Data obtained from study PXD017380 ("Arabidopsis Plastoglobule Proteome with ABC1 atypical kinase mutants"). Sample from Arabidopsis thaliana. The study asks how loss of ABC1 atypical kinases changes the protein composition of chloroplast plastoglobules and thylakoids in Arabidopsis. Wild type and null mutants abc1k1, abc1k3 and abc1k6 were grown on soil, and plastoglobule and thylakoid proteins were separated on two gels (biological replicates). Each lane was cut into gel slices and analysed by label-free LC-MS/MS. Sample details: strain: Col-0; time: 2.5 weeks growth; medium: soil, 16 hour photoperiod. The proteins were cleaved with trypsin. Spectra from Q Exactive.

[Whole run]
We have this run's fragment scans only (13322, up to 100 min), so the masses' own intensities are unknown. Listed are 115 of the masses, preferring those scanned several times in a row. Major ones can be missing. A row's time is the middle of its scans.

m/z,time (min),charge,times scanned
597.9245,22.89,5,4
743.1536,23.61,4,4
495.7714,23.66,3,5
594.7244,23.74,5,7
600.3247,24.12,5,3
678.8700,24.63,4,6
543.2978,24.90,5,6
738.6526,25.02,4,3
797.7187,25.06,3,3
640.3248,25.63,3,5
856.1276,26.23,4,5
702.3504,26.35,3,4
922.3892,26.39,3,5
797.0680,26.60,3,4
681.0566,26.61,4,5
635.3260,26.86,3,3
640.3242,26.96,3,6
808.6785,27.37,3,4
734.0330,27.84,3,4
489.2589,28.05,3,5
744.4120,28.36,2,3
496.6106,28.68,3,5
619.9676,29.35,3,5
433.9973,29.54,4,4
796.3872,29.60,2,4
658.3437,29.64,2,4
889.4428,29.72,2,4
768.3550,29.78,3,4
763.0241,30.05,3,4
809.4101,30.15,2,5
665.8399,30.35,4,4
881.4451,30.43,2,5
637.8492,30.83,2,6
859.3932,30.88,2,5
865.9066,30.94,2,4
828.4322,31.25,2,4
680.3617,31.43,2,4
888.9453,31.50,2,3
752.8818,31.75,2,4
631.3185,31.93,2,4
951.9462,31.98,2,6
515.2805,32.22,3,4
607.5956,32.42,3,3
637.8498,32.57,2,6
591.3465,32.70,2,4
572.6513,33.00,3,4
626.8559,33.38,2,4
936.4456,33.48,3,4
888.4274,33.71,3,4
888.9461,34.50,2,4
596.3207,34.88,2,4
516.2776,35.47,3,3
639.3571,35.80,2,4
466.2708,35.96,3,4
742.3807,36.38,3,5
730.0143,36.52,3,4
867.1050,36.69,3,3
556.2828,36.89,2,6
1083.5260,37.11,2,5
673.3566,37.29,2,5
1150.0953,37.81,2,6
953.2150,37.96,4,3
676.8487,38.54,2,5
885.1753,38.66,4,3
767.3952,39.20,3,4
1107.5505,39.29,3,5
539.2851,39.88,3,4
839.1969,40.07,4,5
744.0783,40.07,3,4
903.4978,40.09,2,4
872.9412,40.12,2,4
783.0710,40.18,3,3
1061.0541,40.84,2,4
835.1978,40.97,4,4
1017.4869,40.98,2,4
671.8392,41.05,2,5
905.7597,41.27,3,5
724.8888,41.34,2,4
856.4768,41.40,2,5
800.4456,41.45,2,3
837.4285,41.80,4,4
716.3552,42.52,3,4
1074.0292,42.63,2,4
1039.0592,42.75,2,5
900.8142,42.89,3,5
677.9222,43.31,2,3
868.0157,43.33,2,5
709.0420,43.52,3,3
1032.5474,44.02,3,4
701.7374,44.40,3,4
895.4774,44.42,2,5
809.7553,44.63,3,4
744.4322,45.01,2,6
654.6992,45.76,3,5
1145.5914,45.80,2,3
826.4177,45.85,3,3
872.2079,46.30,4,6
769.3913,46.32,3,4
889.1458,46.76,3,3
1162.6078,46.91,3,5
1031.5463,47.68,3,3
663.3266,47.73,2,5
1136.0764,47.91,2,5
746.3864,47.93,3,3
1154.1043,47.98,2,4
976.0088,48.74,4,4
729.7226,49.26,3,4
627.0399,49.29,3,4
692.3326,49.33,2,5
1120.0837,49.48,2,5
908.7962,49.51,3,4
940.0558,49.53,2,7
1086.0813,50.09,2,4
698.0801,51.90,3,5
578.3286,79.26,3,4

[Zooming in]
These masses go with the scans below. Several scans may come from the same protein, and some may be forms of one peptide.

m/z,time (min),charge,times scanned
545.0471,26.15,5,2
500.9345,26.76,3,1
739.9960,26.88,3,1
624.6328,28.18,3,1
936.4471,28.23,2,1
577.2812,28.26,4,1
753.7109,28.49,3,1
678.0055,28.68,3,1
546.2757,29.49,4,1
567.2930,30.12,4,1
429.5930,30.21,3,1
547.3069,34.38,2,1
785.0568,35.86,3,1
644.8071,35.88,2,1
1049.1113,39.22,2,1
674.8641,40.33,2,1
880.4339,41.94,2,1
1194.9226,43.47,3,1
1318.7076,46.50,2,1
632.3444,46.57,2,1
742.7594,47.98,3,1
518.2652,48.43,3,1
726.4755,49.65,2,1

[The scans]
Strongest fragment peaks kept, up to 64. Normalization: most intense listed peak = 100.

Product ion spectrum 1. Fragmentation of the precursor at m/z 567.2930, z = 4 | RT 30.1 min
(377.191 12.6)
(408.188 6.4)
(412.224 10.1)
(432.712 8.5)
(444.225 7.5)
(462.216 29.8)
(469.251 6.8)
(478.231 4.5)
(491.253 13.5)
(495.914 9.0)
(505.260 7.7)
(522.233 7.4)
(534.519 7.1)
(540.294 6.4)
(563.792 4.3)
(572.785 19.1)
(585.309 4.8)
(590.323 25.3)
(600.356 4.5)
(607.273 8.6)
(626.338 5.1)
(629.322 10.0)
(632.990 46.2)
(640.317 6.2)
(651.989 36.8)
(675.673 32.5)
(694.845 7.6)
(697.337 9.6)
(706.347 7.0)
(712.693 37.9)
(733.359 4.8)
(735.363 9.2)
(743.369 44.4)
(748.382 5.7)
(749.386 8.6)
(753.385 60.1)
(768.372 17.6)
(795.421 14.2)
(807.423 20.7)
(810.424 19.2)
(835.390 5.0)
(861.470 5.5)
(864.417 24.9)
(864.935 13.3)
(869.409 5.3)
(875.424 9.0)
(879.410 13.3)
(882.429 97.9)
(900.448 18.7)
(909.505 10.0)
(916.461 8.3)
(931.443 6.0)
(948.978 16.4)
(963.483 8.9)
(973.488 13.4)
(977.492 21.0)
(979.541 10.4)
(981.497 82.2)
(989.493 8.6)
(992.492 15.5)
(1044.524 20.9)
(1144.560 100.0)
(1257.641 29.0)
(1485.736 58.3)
What each peak is: y6 2+ at 377.191, internal-PADK at 412.224, y7-H2O 2+ at 432.712, y4 at 462.216, internal-EYKG at 478.231, y8 2+ at 491.253, y12 3+ at 495.914, b10 2+ at 505.260, y9 2+ at 572.785, y5 at 590.323, y10 2+ at 629.322, y16 3+ at 632.990, internal-PADKPM at 640.317, y17 3+ at 651.989, y18 3+ at 675.673, y11 2+ at 694.845, internal-PMIYVE at 733.359, y6-H2O at 735.363, y12 2+ at 743.369, b14-H2O 2+ at 748.382, y6 at 753.385, y13 2+ at 807.423, y7-H2O at 864.417, y14 2+ at 864.935, y7 at 882.429, y15 2+ at 900.448, y16 2+ at 948.978, y8-H2O at 963.483, y17 2+ at 977.492, y8 at 981.497, b10-NH3 at 992.492, y9 at 1144.560, y10 at 1257.641, y12 at 1485.736
ID: IQAGPADKPMIYVEYKGEEK (99%)
From: Heat shock 70 kDa protein 1 (HSP70-1, P22953)

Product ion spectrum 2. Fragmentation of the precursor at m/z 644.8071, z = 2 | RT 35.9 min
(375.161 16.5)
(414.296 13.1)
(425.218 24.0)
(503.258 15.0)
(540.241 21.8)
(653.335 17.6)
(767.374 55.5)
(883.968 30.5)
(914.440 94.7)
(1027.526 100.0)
What each peak is: y3 at 425.218, y4 at 540.241, y5 at 653.335, y6 at 767.374, y7 at 914.440, y8 at 1027.526
ID: NM[Oxidation]LFNIDYSR (99%)
From: Pentatricopeptide repeat-containing protein At1g26460, mitochondrial (At1g26460, Q9FZD1)

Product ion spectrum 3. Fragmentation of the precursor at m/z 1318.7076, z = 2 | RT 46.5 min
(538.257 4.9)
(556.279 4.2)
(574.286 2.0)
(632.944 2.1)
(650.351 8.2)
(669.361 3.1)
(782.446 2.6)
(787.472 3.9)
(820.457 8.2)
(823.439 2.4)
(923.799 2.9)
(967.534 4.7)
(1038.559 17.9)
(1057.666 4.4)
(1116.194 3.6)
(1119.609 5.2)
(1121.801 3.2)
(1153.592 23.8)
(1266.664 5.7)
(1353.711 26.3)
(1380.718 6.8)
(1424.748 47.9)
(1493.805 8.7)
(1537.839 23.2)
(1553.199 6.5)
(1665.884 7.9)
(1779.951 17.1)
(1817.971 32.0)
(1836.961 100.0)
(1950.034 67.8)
What each peak is: b6-H2O at 556.279, b6 at 574.286, y6 at 650.351, b7-H2O at 669.361, b8-H2O at 782.446, y8 at 820.457, y9 at 967.534, y10 at 1038.559, y11 at 1153.592, y12 at 1266.664, y13 at 1353.711, y14 at 1424.748, y15 at 1537.839, y16 at 1665.884, y17 at 1779.951, y18 at 1836.961, y19 at 1950.034
ID: SATINSILGNQIASIDAFGLSTTSVR (99%)
From: Translocase of chloroplast 159, chloroplastic (TOC159, O81283)

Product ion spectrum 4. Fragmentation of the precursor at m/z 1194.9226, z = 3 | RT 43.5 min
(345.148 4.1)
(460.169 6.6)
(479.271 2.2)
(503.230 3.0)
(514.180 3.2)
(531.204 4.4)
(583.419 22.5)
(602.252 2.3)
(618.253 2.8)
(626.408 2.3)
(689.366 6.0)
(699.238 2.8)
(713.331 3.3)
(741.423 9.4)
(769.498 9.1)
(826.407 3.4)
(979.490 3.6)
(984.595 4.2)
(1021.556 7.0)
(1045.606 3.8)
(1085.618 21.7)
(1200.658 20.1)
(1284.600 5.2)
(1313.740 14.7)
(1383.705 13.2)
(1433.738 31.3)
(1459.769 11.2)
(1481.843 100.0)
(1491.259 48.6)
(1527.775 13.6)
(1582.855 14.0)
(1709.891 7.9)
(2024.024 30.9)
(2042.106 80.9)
What each peak is: b4 at 460.169, internal-TSQW at 503.230, b5-NH3 at 514.180, b5 at 531.204, y5 at 583.419, b6 at 602.252, y13 2+ at 741.423, y6 at 769.498, y8 at 984.595, y18 2+ at 1021.556, y10 at 1200.658, y11 at 1313.740, y25 2+ at 1433.738, y13 at 1481.843, y26 2+ at 1491.259, y18 at 2042.106
ID: TENDAADTGDYM[Oxidation]IKPQSFTPAIDTSQWPILLK (90%)
From: H/ACA ribonucleoprotein complex subunit 4 (CBF5, Q9LD90)

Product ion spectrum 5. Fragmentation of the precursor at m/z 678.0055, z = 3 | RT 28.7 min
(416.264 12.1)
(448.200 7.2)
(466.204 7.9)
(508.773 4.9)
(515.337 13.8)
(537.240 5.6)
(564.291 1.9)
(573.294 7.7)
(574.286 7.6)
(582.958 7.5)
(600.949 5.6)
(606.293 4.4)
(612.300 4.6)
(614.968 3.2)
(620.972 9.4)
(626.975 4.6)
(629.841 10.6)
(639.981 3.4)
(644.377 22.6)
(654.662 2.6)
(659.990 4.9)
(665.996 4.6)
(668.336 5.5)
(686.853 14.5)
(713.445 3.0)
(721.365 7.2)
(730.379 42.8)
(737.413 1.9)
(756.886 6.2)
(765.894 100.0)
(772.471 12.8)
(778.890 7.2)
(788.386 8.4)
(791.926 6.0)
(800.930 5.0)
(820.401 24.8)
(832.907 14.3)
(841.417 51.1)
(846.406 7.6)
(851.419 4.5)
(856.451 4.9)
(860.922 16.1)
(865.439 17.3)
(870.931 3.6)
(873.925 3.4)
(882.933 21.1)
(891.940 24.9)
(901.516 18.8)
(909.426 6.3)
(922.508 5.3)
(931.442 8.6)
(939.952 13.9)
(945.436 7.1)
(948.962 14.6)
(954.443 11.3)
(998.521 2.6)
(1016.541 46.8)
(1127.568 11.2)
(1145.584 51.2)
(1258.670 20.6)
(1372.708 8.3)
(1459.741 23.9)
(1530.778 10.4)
What each peak is: none made
ID: no reliable match

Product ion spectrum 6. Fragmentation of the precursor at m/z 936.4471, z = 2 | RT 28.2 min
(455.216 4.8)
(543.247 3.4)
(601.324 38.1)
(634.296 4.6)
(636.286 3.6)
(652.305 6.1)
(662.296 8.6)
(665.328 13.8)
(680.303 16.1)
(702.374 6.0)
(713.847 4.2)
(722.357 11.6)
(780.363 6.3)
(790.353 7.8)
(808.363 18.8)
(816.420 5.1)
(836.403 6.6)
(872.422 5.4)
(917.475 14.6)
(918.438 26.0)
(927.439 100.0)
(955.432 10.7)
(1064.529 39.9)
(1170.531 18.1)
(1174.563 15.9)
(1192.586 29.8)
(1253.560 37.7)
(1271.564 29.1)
What each peak is: internal-PEEV at 455.216, b5 at 543.247, y5 at 601.324, b11 2+ at 636.286, a6 at 652.305, b6-H2O at 662.296, y11 2+ at 665.328, b6 at 680.303, y6 at 702.374, y12-NH3 2+ at 713.847, y12 2+ at 722.357, a7 at 780.363, b7-H2O at 790.353, b7 at 808.363, y7 at 816.420, y14 2+ at 836.403, y8 at 917.475, parent-H2O 2+ at 927.439, b8 at 955.432, y9 at 1064.529, b10 at 1170.531, y10-H2O at 1174.563, y10 at 1192.586, b11-H2O at 1253.560, b11 at 1271.564
ID: EALDNHQFTNTPEEVK (99%)
From: Patellin-3 (PATL3, Q56Z59)

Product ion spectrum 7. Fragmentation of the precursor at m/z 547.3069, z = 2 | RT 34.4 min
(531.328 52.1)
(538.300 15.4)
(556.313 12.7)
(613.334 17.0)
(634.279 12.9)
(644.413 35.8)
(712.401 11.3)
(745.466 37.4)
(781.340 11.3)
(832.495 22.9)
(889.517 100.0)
What each peak is: y5 at 531.328, parent-H2O 2+ at 538.300, y6 at 644.413, y7 at 745.466, y8 at 832.495, y9 at 889.517
ID: GFGSTISGIVR (99%)
From: Transmembrane CLPTM1 family protein (At5g23575, A0A5S9Y6K4)

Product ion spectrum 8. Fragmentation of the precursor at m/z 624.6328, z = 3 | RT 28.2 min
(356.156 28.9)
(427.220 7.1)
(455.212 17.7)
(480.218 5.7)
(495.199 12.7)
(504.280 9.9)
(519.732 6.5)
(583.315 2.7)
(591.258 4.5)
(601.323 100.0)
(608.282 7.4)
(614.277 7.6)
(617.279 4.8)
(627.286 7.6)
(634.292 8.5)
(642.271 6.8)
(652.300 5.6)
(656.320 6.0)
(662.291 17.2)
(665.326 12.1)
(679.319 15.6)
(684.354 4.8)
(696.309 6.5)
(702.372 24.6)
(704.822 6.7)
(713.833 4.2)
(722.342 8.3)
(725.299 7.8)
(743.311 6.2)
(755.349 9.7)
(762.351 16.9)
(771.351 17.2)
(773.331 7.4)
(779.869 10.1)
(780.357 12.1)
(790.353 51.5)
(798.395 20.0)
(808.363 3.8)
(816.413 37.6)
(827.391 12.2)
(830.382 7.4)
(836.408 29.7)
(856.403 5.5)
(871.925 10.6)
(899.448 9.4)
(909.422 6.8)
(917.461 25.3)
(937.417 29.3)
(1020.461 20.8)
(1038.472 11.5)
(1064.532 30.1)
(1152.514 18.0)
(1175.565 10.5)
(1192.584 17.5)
Same neutral mass as scan 6, at another charge and at about the same time. The peaks in common include that scan's y5, y6, y7, y8, y9, y10, y11 2+ and y14 2+.
What each peak is: internal-DNHQ at 495.199, y5-H2O at 583.315, y5 at 601.323, b11-H2O 2+ at 627.286, y11-H2O 2+ at 656.320, b6-H2O at 662.291, y11 2+ at 665.326, y6-H2O at 684.354, y6 at 702.372, y12-NH3 2+ at 713.833, y13-NH3 2+ at 771.351, y13 2+ at 779.869, b7-H2O at 790.353, y7-H2O at 798.395, b7 at 808.363, y7 at 816.413, y14 2+ at 836.408, y15 2+ at 871.925, y8-H2O at 899.448, y8 at 917.461, b8-H2O at 937.417, b9-H2O at 1038.472, y9 at 1064.532, b10-H2O at 1152.514, y10-NH3 at 1175.565, y10 at 1192.584
ID: EALDNHQFTNTPEEVK (99%)
From: Patellin-3 (PATL3, Q56Z59)

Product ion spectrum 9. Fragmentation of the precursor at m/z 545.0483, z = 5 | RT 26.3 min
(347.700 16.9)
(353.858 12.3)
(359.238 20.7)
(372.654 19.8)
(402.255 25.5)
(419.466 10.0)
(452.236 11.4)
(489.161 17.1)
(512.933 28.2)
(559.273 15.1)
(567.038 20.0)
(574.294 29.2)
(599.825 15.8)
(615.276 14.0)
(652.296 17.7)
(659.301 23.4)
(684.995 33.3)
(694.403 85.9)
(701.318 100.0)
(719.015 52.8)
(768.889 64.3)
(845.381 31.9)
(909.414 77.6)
What each peak is: y6 2+ at 347.700, y9 3+ at 353.858, y3 at 359.238, y13 3+ at 512.933, y17 3+ at 684.995, y6 at 694.403, y13 2+ at 768.889
ID: SGM[Oxidation]FETTDYHPQDHHEVPTHALR (60%)
From: AP-4 complex subunit epsilon (At1g31730, Q8L7A9), if the peptide is right

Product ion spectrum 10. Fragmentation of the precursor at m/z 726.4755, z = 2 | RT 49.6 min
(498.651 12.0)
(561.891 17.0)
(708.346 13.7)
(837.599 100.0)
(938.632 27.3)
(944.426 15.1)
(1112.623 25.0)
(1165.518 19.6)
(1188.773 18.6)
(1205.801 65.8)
What each peak is: y7 at 837.599, y8 at 938.632, y11-NH3 at 1188.773, y11 at 1205.801
ID: FVGPITPLILLLR (90%)
From: Lupeol synthase 1 (LUP1, Q9C5M3)

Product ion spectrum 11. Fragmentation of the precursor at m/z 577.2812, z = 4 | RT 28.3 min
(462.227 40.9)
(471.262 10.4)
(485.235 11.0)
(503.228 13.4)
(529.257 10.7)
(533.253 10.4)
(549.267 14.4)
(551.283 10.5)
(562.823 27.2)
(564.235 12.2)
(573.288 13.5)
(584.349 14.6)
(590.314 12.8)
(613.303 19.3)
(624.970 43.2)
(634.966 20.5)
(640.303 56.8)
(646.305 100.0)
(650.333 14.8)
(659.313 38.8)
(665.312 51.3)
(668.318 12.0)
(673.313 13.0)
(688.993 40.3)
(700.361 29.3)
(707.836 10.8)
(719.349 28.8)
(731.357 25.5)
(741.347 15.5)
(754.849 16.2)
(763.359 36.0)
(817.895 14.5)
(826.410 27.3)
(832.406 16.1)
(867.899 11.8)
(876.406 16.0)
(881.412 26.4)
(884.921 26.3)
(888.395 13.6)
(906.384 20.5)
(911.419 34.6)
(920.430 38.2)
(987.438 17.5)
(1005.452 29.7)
Relative to scan 1, this peptide measures about 39.95 Da heavier. Recurring here: scan 1's y4 and y5. Shifted by that mass, divided by the ion's charge: that scan's y12 2+ to 763.359, y14 2+ to 884.921, y15 2+ to 920.430, y16 3+ to 646.305, y17 3+ to 665.312.
What each peak is: y4 at 462.227, y8 2+ at 503.228, y5-NH3 at 573.288, y5 at 590.314, y16 3+ at 646.305, y17 3+ at 665.312, y18 3+ at 688.993, y12-NH3 2+ at 754.849, y12 2+ at 763.359, y14-NH3 2+ at 876.406, y14 2+ at 884.921, y7 at 906.384, y15-H2O 2+ at 911.419, y15 2+ at 920.430, y8-H2O at 987.438, y8 at 1005.452
ID: IQAGPADKPM[Oxidation]IYVEYKGEEK with an aluminium ion in place of three protons (+23.958 Da) (unlocalised) (85%); else IQAGPADKP[Oxidation]MIYVEYKGEEK and an aluminium ion in place of three protons (+23.958 Da), position not fixed by the fragments (5%)
The fragments leave the site open.
From: Heat shock 70 kDa protein 1 (HSP70-1, P22953)

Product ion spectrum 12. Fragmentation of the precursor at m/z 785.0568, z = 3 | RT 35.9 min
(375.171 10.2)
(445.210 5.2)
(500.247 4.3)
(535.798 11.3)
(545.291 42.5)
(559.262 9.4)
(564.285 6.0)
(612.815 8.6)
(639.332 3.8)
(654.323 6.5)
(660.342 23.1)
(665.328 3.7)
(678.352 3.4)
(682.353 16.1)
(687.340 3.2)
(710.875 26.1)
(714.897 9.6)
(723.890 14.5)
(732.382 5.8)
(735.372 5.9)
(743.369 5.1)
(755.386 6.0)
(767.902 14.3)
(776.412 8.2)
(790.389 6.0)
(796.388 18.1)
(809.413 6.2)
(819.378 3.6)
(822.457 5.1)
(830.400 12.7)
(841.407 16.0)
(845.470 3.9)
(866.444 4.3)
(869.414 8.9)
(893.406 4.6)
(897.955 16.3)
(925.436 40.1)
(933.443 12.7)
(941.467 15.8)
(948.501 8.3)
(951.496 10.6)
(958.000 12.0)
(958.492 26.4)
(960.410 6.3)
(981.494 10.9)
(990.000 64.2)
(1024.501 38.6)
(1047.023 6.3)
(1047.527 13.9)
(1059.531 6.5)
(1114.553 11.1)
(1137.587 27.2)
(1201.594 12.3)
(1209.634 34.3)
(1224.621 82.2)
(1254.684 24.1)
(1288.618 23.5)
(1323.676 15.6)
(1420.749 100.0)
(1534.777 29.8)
What each peak is: b3 at 375.171, internal-PSLM[Oxidation] at 445.210, y4 at 545.291, b5 at 559.262, y10 2+ at 612.815, b6-H2O at 654.323, y5-NH3 at 665.328, y5 at 682.353, y12 2+ at 710.875, y13 2+ at 767.902, y6 at 796.388, y14-CH4SO 2+ at 809.413, b7 at 819.378, y14 2+ at 841.407, y15 2+ at 897.955, y7 at 925.436, y16 2+ at 941.467, y17-CH4SO 2+ at 958.000, y17-NH3 2+ at 981.494, y17 2+ at 990.000, y8 at 1024.501, y18 2+ at 1047.023, y18 2+ iso1 at 1047.527, y9 at 1137.587, y10 at 1224.621, y11 at 1323.676, y12 at 1420.749, y13 at 1534.777
ID: LM[Oxidation]NPSLM[Oxidation]NPVSLVENHPLC[Carbamidomethyl]R (99%)
From: Translocase of chloroplast 159, chloroplastic (TOC159, O81283)

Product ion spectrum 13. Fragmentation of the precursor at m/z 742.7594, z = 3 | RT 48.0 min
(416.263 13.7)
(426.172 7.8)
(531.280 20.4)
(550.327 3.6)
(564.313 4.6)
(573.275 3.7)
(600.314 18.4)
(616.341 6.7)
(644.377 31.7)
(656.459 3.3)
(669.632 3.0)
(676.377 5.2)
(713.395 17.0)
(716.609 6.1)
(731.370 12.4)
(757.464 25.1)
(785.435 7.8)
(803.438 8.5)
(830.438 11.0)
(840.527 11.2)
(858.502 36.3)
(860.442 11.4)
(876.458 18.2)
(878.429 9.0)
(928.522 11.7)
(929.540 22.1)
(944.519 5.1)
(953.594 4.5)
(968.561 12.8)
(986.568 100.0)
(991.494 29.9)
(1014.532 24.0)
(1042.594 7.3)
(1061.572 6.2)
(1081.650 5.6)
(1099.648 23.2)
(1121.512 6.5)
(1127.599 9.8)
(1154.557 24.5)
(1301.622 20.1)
What each peak is: y3 at 416.263, y4 at 531.280, y10 2+ at 550.327, b6-H2O at 573.275, y5 at 644.377, y6 at 757.464, b8-H2O at 785.435, b8 at 803.438, y7 at 858.502, b9 at 860.442, y8 at 929.540, y9-H2O at 968.561, y9 at 986.568, b11 at 1014.532, y10-H2O at 1081.650, y10 at 1099.648, b12 at 1127.599
ID: TTLAM[Oxidation]GIVGPGLIGATLLDQLR (99%)
From: Bifunctional aspartokinase/homoserine dehydrogenase 2, chloroplastic (AKHSDH2, O81852)
Another precursor seems to contribute: LAFYDYIGNNPAK (2+), giving y6 at 600.314, y7 at 713.395, y8 at 876.458, y11 at 1301.622

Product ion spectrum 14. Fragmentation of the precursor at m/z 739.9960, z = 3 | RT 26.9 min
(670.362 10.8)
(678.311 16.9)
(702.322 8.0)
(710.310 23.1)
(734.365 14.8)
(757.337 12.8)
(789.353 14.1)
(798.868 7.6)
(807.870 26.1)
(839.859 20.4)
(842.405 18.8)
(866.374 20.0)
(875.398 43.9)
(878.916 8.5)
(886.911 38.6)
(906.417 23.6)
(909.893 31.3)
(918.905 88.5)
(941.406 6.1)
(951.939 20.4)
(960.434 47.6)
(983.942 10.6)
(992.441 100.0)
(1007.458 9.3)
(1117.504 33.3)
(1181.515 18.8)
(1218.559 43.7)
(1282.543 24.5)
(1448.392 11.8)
What each peak is: y7-CH4SO at 670.362, y13-CH4SO 2+ at 678.311, y13 2+ at 710.310, y7 at 734.365, y15 2+ at 789.353, y16-CH4SO 2+ at 807.870, y16 2+ at 839.859, y17-H2O 2+ at 866.374, y17 2+ at 875.398, y18-CH4SO 2+ at 886.911, y9 at 906.417, y18-H2O 2+ at 909.893, y18 2+ at 918.905, y19-NH3 2+ at 983.942, y19 2+ at 992.441, y10 at 1007.458, y11-CH4SO at 1117.504, y11 at 1181.515, y12-CH4SO at 1218.559, y12 at 1282.543
ID: AYFSATSAHTC[Propionamide]TGDGNAM[Oxidation]VAR (90%)
From: Succinate dehydrogenase [ubiquinone] flavoprotein subunit 1, mitochondrial (SDH1-1, O82663) (or a close relative)

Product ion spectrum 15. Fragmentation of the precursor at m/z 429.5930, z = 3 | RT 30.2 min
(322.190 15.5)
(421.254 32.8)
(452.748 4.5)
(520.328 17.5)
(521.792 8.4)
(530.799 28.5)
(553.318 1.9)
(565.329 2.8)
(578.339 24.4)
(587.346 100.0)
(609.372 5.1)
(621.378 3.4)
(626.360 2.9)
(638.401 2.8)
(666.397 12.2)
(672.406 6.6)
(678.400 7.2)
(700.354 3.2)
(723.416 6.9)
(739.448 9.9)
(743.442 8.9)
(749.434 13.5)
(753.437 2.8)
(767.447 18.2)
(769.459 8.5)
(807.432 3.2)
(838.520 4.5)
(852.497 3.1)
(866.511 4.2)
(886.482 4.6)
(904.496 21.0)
What each peak is: y2 at 322.190, y3 at 421.254, y8 2+ at 452.748, y4 at 520.328, y9-H2O 2+ at 521.792, y9 2+ at 530.799, y10-H2O 2+ at 578.339, y10 2+ at 587.346, b5 at 609.372, y5 at 621.378, a6 at 638.401, b6 at 666.397, y6 at 678.400, a7 at 739.448, b7-H2O at 749.434, b7 at 767.447, y7 at 807.432, a8 at 838.520, b8 at 866.511, y8-H2O at 886.482, y8 at 904.496
ID: ILRPEGTVVFR (99%)
From: Probable methyltransferase PMT18 (At1g33170, Q9C884)

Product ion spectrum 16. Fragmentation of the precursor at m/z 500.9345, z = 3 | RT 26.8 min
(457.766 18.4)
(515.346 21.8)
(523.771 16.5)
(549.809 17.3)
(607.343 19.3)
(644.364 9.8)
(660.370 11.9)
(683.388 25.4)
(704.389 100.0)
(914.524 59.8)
What each peak is: y8 2+ at 457.766, y10 2+ at 549.809, y6 at 704.389, y8 at 914.524
ID: SISDPSPLPPHTPR (90%)
From: 2-isopropylmalate synthase 1, chloroplastic (IPMS1, Q9LPR4)

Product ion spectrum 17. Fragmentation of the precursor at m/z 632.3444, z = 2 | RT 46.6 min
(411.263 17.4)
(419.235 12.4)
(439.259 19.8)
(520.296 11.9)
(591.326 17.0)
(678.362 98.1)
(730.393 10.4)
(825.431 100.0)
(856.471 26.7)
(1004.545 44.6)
What each peak is: a4 at 411.263, y3 at 419.235, b4 at 439.259, y4 at 520.296, y5 at 591.326, y6 at 678.362, y7 at 825.431
ID: [Gln->pyro-Glu]-QTLLFSATFPR (99%)
From: DEAD-box ATP-dependent RNA helicase 37 (RH37, Q84W89)

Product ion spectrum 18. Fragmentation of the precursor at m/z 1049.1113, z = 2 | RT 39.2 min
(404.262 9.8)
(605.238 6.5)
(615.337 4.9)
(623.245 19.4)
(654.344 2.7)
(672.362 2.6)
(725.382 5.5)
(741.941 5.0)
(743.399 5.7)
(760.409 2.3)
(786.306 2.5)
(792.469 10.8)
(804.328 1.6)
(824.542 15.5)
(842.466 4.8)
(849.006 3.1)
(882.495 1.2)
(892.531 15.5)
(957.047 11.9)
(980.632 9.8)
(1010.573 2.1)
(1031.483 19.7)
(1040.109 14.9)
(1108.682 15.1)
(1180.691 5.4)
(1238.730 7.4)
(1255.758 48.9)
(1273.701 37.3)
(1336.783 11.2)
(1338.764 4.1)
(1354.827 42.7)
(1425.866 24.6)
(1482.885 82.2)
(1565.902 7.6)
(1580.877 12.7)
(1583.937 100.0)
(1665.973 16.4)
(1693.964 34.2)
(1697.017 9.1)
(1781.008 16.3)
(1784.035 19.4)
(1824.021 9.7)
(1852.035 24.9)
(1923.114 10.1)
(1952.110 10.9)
What each peak is: b6 at 615.337, b7-H2O at 654.344, b7 at 672.362, b8-H2O at 725.382, y14 2+ at 741.941, b8 at 743.399, y15 2+ at 792.469, b9 at 842.466, y16 2+ at 849.006, b17-NH3 2+ at 882.495, y17 2+ at 892.531, y18 2+ at 957.047, y9 at 980.632, parent-H2O 2+ at 1040.109, y10 at 1108.682, y11-NH3 at 1238.730, y11 at 1255.758, b12 at 1273.701, y12 at 1354.827, y13 at 1425.866, y14 at 1482.885, y15-H2O at 1565.902, b15 at 1580.877, y15 at 1583.937, a16 at 1665.973, b16 at 1693.964, y16 at 1697.017, b17 at 1781.008, y17 at 1784.035, b18 at 1852.035
ID: ALESLTGAVFQRPPLISAVK (99%)
From: H/ACA ribonucleoprotein complex subunit 4 (CBF5, Q9LD90)

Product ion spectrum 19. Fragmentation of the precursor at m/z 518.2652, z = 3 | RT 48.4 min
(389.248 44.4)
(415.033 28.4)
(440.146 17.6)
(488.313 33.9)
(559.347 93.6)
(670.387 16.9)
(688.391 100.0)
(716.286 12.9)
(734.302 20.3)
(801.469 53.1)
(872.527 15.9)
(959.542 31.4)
What each peak is: y4 at 488.313, y5 at 559.347, y6-H2O at 670.387, y6 at 688.391, b7-H2O at 734.302, y7 at 801.469, y9 at 959.542
ID: DDSYLSALEAVLEK (90%)
From: Bifunctional aspartokinase/homoserine dehydrogenase 2, chloroplastic (AKHSDH2, O81852)

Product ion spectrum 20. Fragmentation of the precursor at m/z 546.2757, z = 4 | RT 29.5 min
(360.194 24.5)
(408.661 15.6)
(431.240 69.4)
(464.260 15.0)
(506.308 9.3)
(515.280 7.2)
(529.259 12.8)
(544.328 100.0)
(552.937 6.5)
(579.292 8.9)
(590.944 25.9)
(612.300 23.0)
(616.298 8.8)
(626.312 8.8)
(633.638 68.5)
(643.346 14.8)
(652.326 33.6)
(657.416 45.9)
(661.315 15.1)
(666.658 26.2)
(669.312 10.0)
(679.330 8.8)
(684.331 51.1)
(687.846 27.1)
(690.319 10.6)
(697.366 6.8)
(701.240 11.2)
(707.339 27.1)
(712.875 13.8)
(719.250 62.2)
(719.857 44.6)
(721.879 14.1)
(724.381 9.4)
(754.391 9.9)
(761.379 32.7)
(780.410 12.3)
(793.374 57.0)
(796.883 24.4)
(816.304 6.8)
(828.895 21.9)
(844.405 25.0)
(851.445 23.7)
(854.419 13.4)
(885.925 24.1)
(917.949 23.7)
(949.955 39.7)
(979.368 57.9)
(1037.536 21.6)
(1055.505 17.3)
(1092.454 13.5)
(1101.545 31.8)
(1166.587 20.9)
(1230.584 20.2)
What each peak is: y4 at 464.260, y14 3+ at 529.259, y15 3+ at 552.937, y5 at 579.292, y16 3+ at 590.944, y18 3+ at 633.638, y6-CH4SO at 643.346, y12-CH4SO 2+ at 652.326, y19 3+ at 666.658, b20 3+ at 679.330, y12 2+ at 684.331, y13-CH4SO 2+ at 687.846, y6-NH3 at 690.319, y6 at 707.339, y13 2+ at 719.857, y14-CH4SO 2+ at 761.379, y7-CH4SO at 780.410, y14 2+ at 793.374, y15 2+ at 828.895, y7 at 844.405, y16 2+ at 885.925, y18-CH4SO 2+ at 917.949, y18 2+ at 949.955, y10 at 1101.545, y11-CH4SO at 1166.587, y11 at 1230.584
ID: AIVGANAFAHESGIHQDGM[Oxidation]LK (99%)
From: 2-isopropylmalate synthase 1, chloroplastic (IPMS1, Q9LPR4) (or a close relative)

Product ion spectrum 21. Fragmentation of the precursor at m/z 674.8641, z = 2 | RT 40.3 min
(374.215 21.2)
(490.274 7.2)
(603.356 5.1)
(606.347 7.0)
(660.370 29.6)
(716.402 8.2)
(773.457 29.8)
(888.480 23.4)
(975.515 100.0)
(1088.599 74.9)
What each peak is: b3 at 374.215, y5 at 603.356, y6 at 660.370, y7 at 773.457, y8 at 888.480, y9 at 975.515, y10 at 1088.599
ID: M[Oxidation]LLSDIGIDLSR (99%)
From: Bifunctional aspartokinase/homoserine dehydrogenase 2, chloroplastic (AKHSDH2, O81852)

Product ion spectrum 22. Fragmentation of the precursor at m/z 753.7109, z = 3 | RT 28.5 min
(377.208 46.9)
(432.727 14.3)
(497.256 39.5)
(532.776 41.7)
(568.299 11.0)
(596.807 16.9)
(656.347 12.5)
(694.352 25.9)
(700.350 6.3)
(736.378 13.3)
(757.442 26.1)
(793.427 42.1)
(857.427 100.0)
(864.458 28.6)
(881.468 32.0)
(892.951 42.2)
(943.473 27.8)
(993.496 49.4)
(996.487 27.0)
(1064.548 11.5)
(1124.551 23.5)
What each peak is: y6 2+ at 377.208, y8-NH3 2+ at 432.727, y5 at 656.347, b8 at 694.352, y6-NH3 at 736.378, b9 at 793.427, b10 at 864.458, y8 at 881.468, b11 at 993.496, y9 at 996.487, b12 at 1064.548, y11 at 1124.551
ID: PPAGQTAAVAEAAGADGAPPQQQR (90%)
From: Transmembrane CLPTM1 family protein (At5g23575, A0A5S9Y6K4)

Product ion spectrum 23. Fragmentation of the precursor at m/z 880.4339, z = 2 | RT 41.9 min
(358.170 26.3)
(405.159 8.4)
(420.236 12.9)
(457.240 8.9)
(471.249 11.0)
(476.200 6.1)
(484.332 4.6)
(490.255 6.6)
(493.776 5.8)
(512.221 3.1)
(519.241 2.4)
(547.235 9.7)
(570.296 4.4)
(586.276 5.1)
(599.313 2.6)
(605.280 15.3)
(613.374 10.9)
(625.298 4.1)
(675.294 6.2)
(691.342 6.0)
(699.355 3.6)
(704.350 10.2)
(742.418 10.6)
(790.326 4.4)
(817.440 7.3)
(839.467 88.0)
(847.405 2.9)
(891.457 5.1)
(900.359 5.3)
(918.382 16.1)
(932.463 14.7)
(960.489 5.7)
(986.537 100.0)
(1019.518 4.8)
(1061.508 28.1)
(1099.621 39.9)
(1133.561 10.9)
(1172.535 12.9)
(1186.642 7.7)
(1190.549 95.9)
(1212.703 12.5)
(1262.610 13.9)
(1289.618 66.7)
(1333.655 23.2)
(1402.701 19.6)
What each peak is: b4 at 471.249, y4 at 490.255, y5 at 605.280, b6 at 699.355, y6 at 704.350, y7 at 817.440, y8 at 932.463, y9 at 1061.508, y10-H2O at 1172.535, y10 at 1190.549, y11 at 1289.618, y12 at 1402.701
ID: IDELVEEDLVDDLDK (99%)
From: Patellin-3 (PATL3, Q56Z59)

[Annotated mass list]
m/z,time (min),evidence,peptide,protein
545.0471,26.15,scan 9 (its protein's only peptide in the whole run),SGM[Oxidation]FETTDYHPQDHHEVPTHALR (uncertain),"At1g31730, if the peptide is right (rests on one peptide)"
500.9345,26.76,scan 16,SISDPSPLPPHTPR,IPMS1
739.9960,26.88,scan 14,AYFSATSAHTC[Propionamide]TGDGNAM[Oxidation]VAR,SDH1-1 (or a close relative)
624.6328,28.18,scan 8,EALDNHQFTNTPEEVK,PATL3
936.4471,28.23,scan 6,EALDNHQFTNTPEEVK,PATL3
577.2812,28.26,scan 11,IQAGPADKPM[Oxidation]IYVEYKGEEK with an aluminium ion in place of three protons (+23.958 Da); the site is not settled (site uncertain),HSP70-1
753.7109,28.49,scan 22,PPAGQTAAVAEAAGADGAPPQQQR,Transmembrane CLPTM1 family protein (A0A5S9Y6K4)
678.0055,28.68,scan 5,unassigned,-
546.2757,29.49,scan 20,AIVGANAFAHESGIHQDGM[Oxidation]LK,IPMS1 (or a close relative)
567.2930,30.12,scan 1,IQAGPADKPMIYVEYKGEEK,HSP70-1
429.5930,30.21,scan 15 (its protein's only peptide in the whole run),ILRPEGTVVFR,At1g33170 (rests on one peptide)
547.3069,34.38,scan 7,GFGSTISGIVR,Transmembrane CLPTM1 family protein (A0A5S9Y6K4)
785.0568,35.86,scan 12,LM[Oxidation]NPSLM[Oxidation]NPVSLVENHPLC[Carbamidomethyl]R,TOC159
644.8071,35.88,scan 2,NM[Oxidation]LFNIDYSR,At1g26460
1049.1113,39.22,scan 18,ALESLTGAVFQRPPLISAVK,CBF5
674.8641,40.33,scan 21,M[Oxidation]LLSDIGIDLSR,AKHSDH2
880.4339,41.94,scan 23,IDELVEEDLVDDLDK,PATL3
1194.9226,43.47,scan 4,TENDAADTGDYM[Oxidation]IKPQSFTPAIDTSQWPILLK,CBF5
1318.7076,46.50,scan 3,SATINSILGNQIASIDAFGLSTTSVR,TOC159
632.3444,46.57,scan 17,[Gln->pyro-Glu]-QTLLFSATFPR,RH37
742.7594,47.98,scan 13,TTLAM[Oxidation]GIVGPGLIGATLLDQLR,AKHSDH2
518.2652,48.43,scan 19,DDSYLSALEAVLEK,AKHSDH2
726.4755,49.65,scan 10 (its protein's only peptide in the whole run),FVGPITPLILLLR,LUP1 (rests on one peptide)

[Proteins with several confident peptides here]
- Scans 3 and 12: 2 peptides of Translocase of chloroplast 159, chloroplastic (TOC159, O81283). These scans cover residues 869-894 and 1022-1041 of its 1503 residues.
- Scans 4 and 18: 2 peptides of H/ACA ribonucleoprotein complex subunit 4 (CBF5, Q9LD90). These scans cover residues 17-48 and 163-182 of its 565 residues.
- Scans 6, 8 and 23: 2 peptides of Patellin-3 (PATL3, Q56Z59). These scans cover residues 136-151 and 197-211 of its 490 residues.
- Scans 7 and 22: 2 peptides of Transmembrane CLPTM1 family protein (At5g23575, A0A5S9Y6K4). These scans cover residues 3-37 of its 593 residues.
- Scans 13, 19 and 21: 3 peptides of Bifunctional aspartokinase/homoserine dehydrogenase 2, chloroplastic (AKHSDH2, O81852). These scans cover residues 145-158, 556-577 and 602-613 of its 916 residues.
- Scans 16 and 20: 2 peptides of 2-isopropylmalate synthase 1, chloroplastic (IPMS1, Q9LPR4). These scans cover residues 59-72 and 381-401 of its 631 residues. 1 of the peptides could also come from a close relative.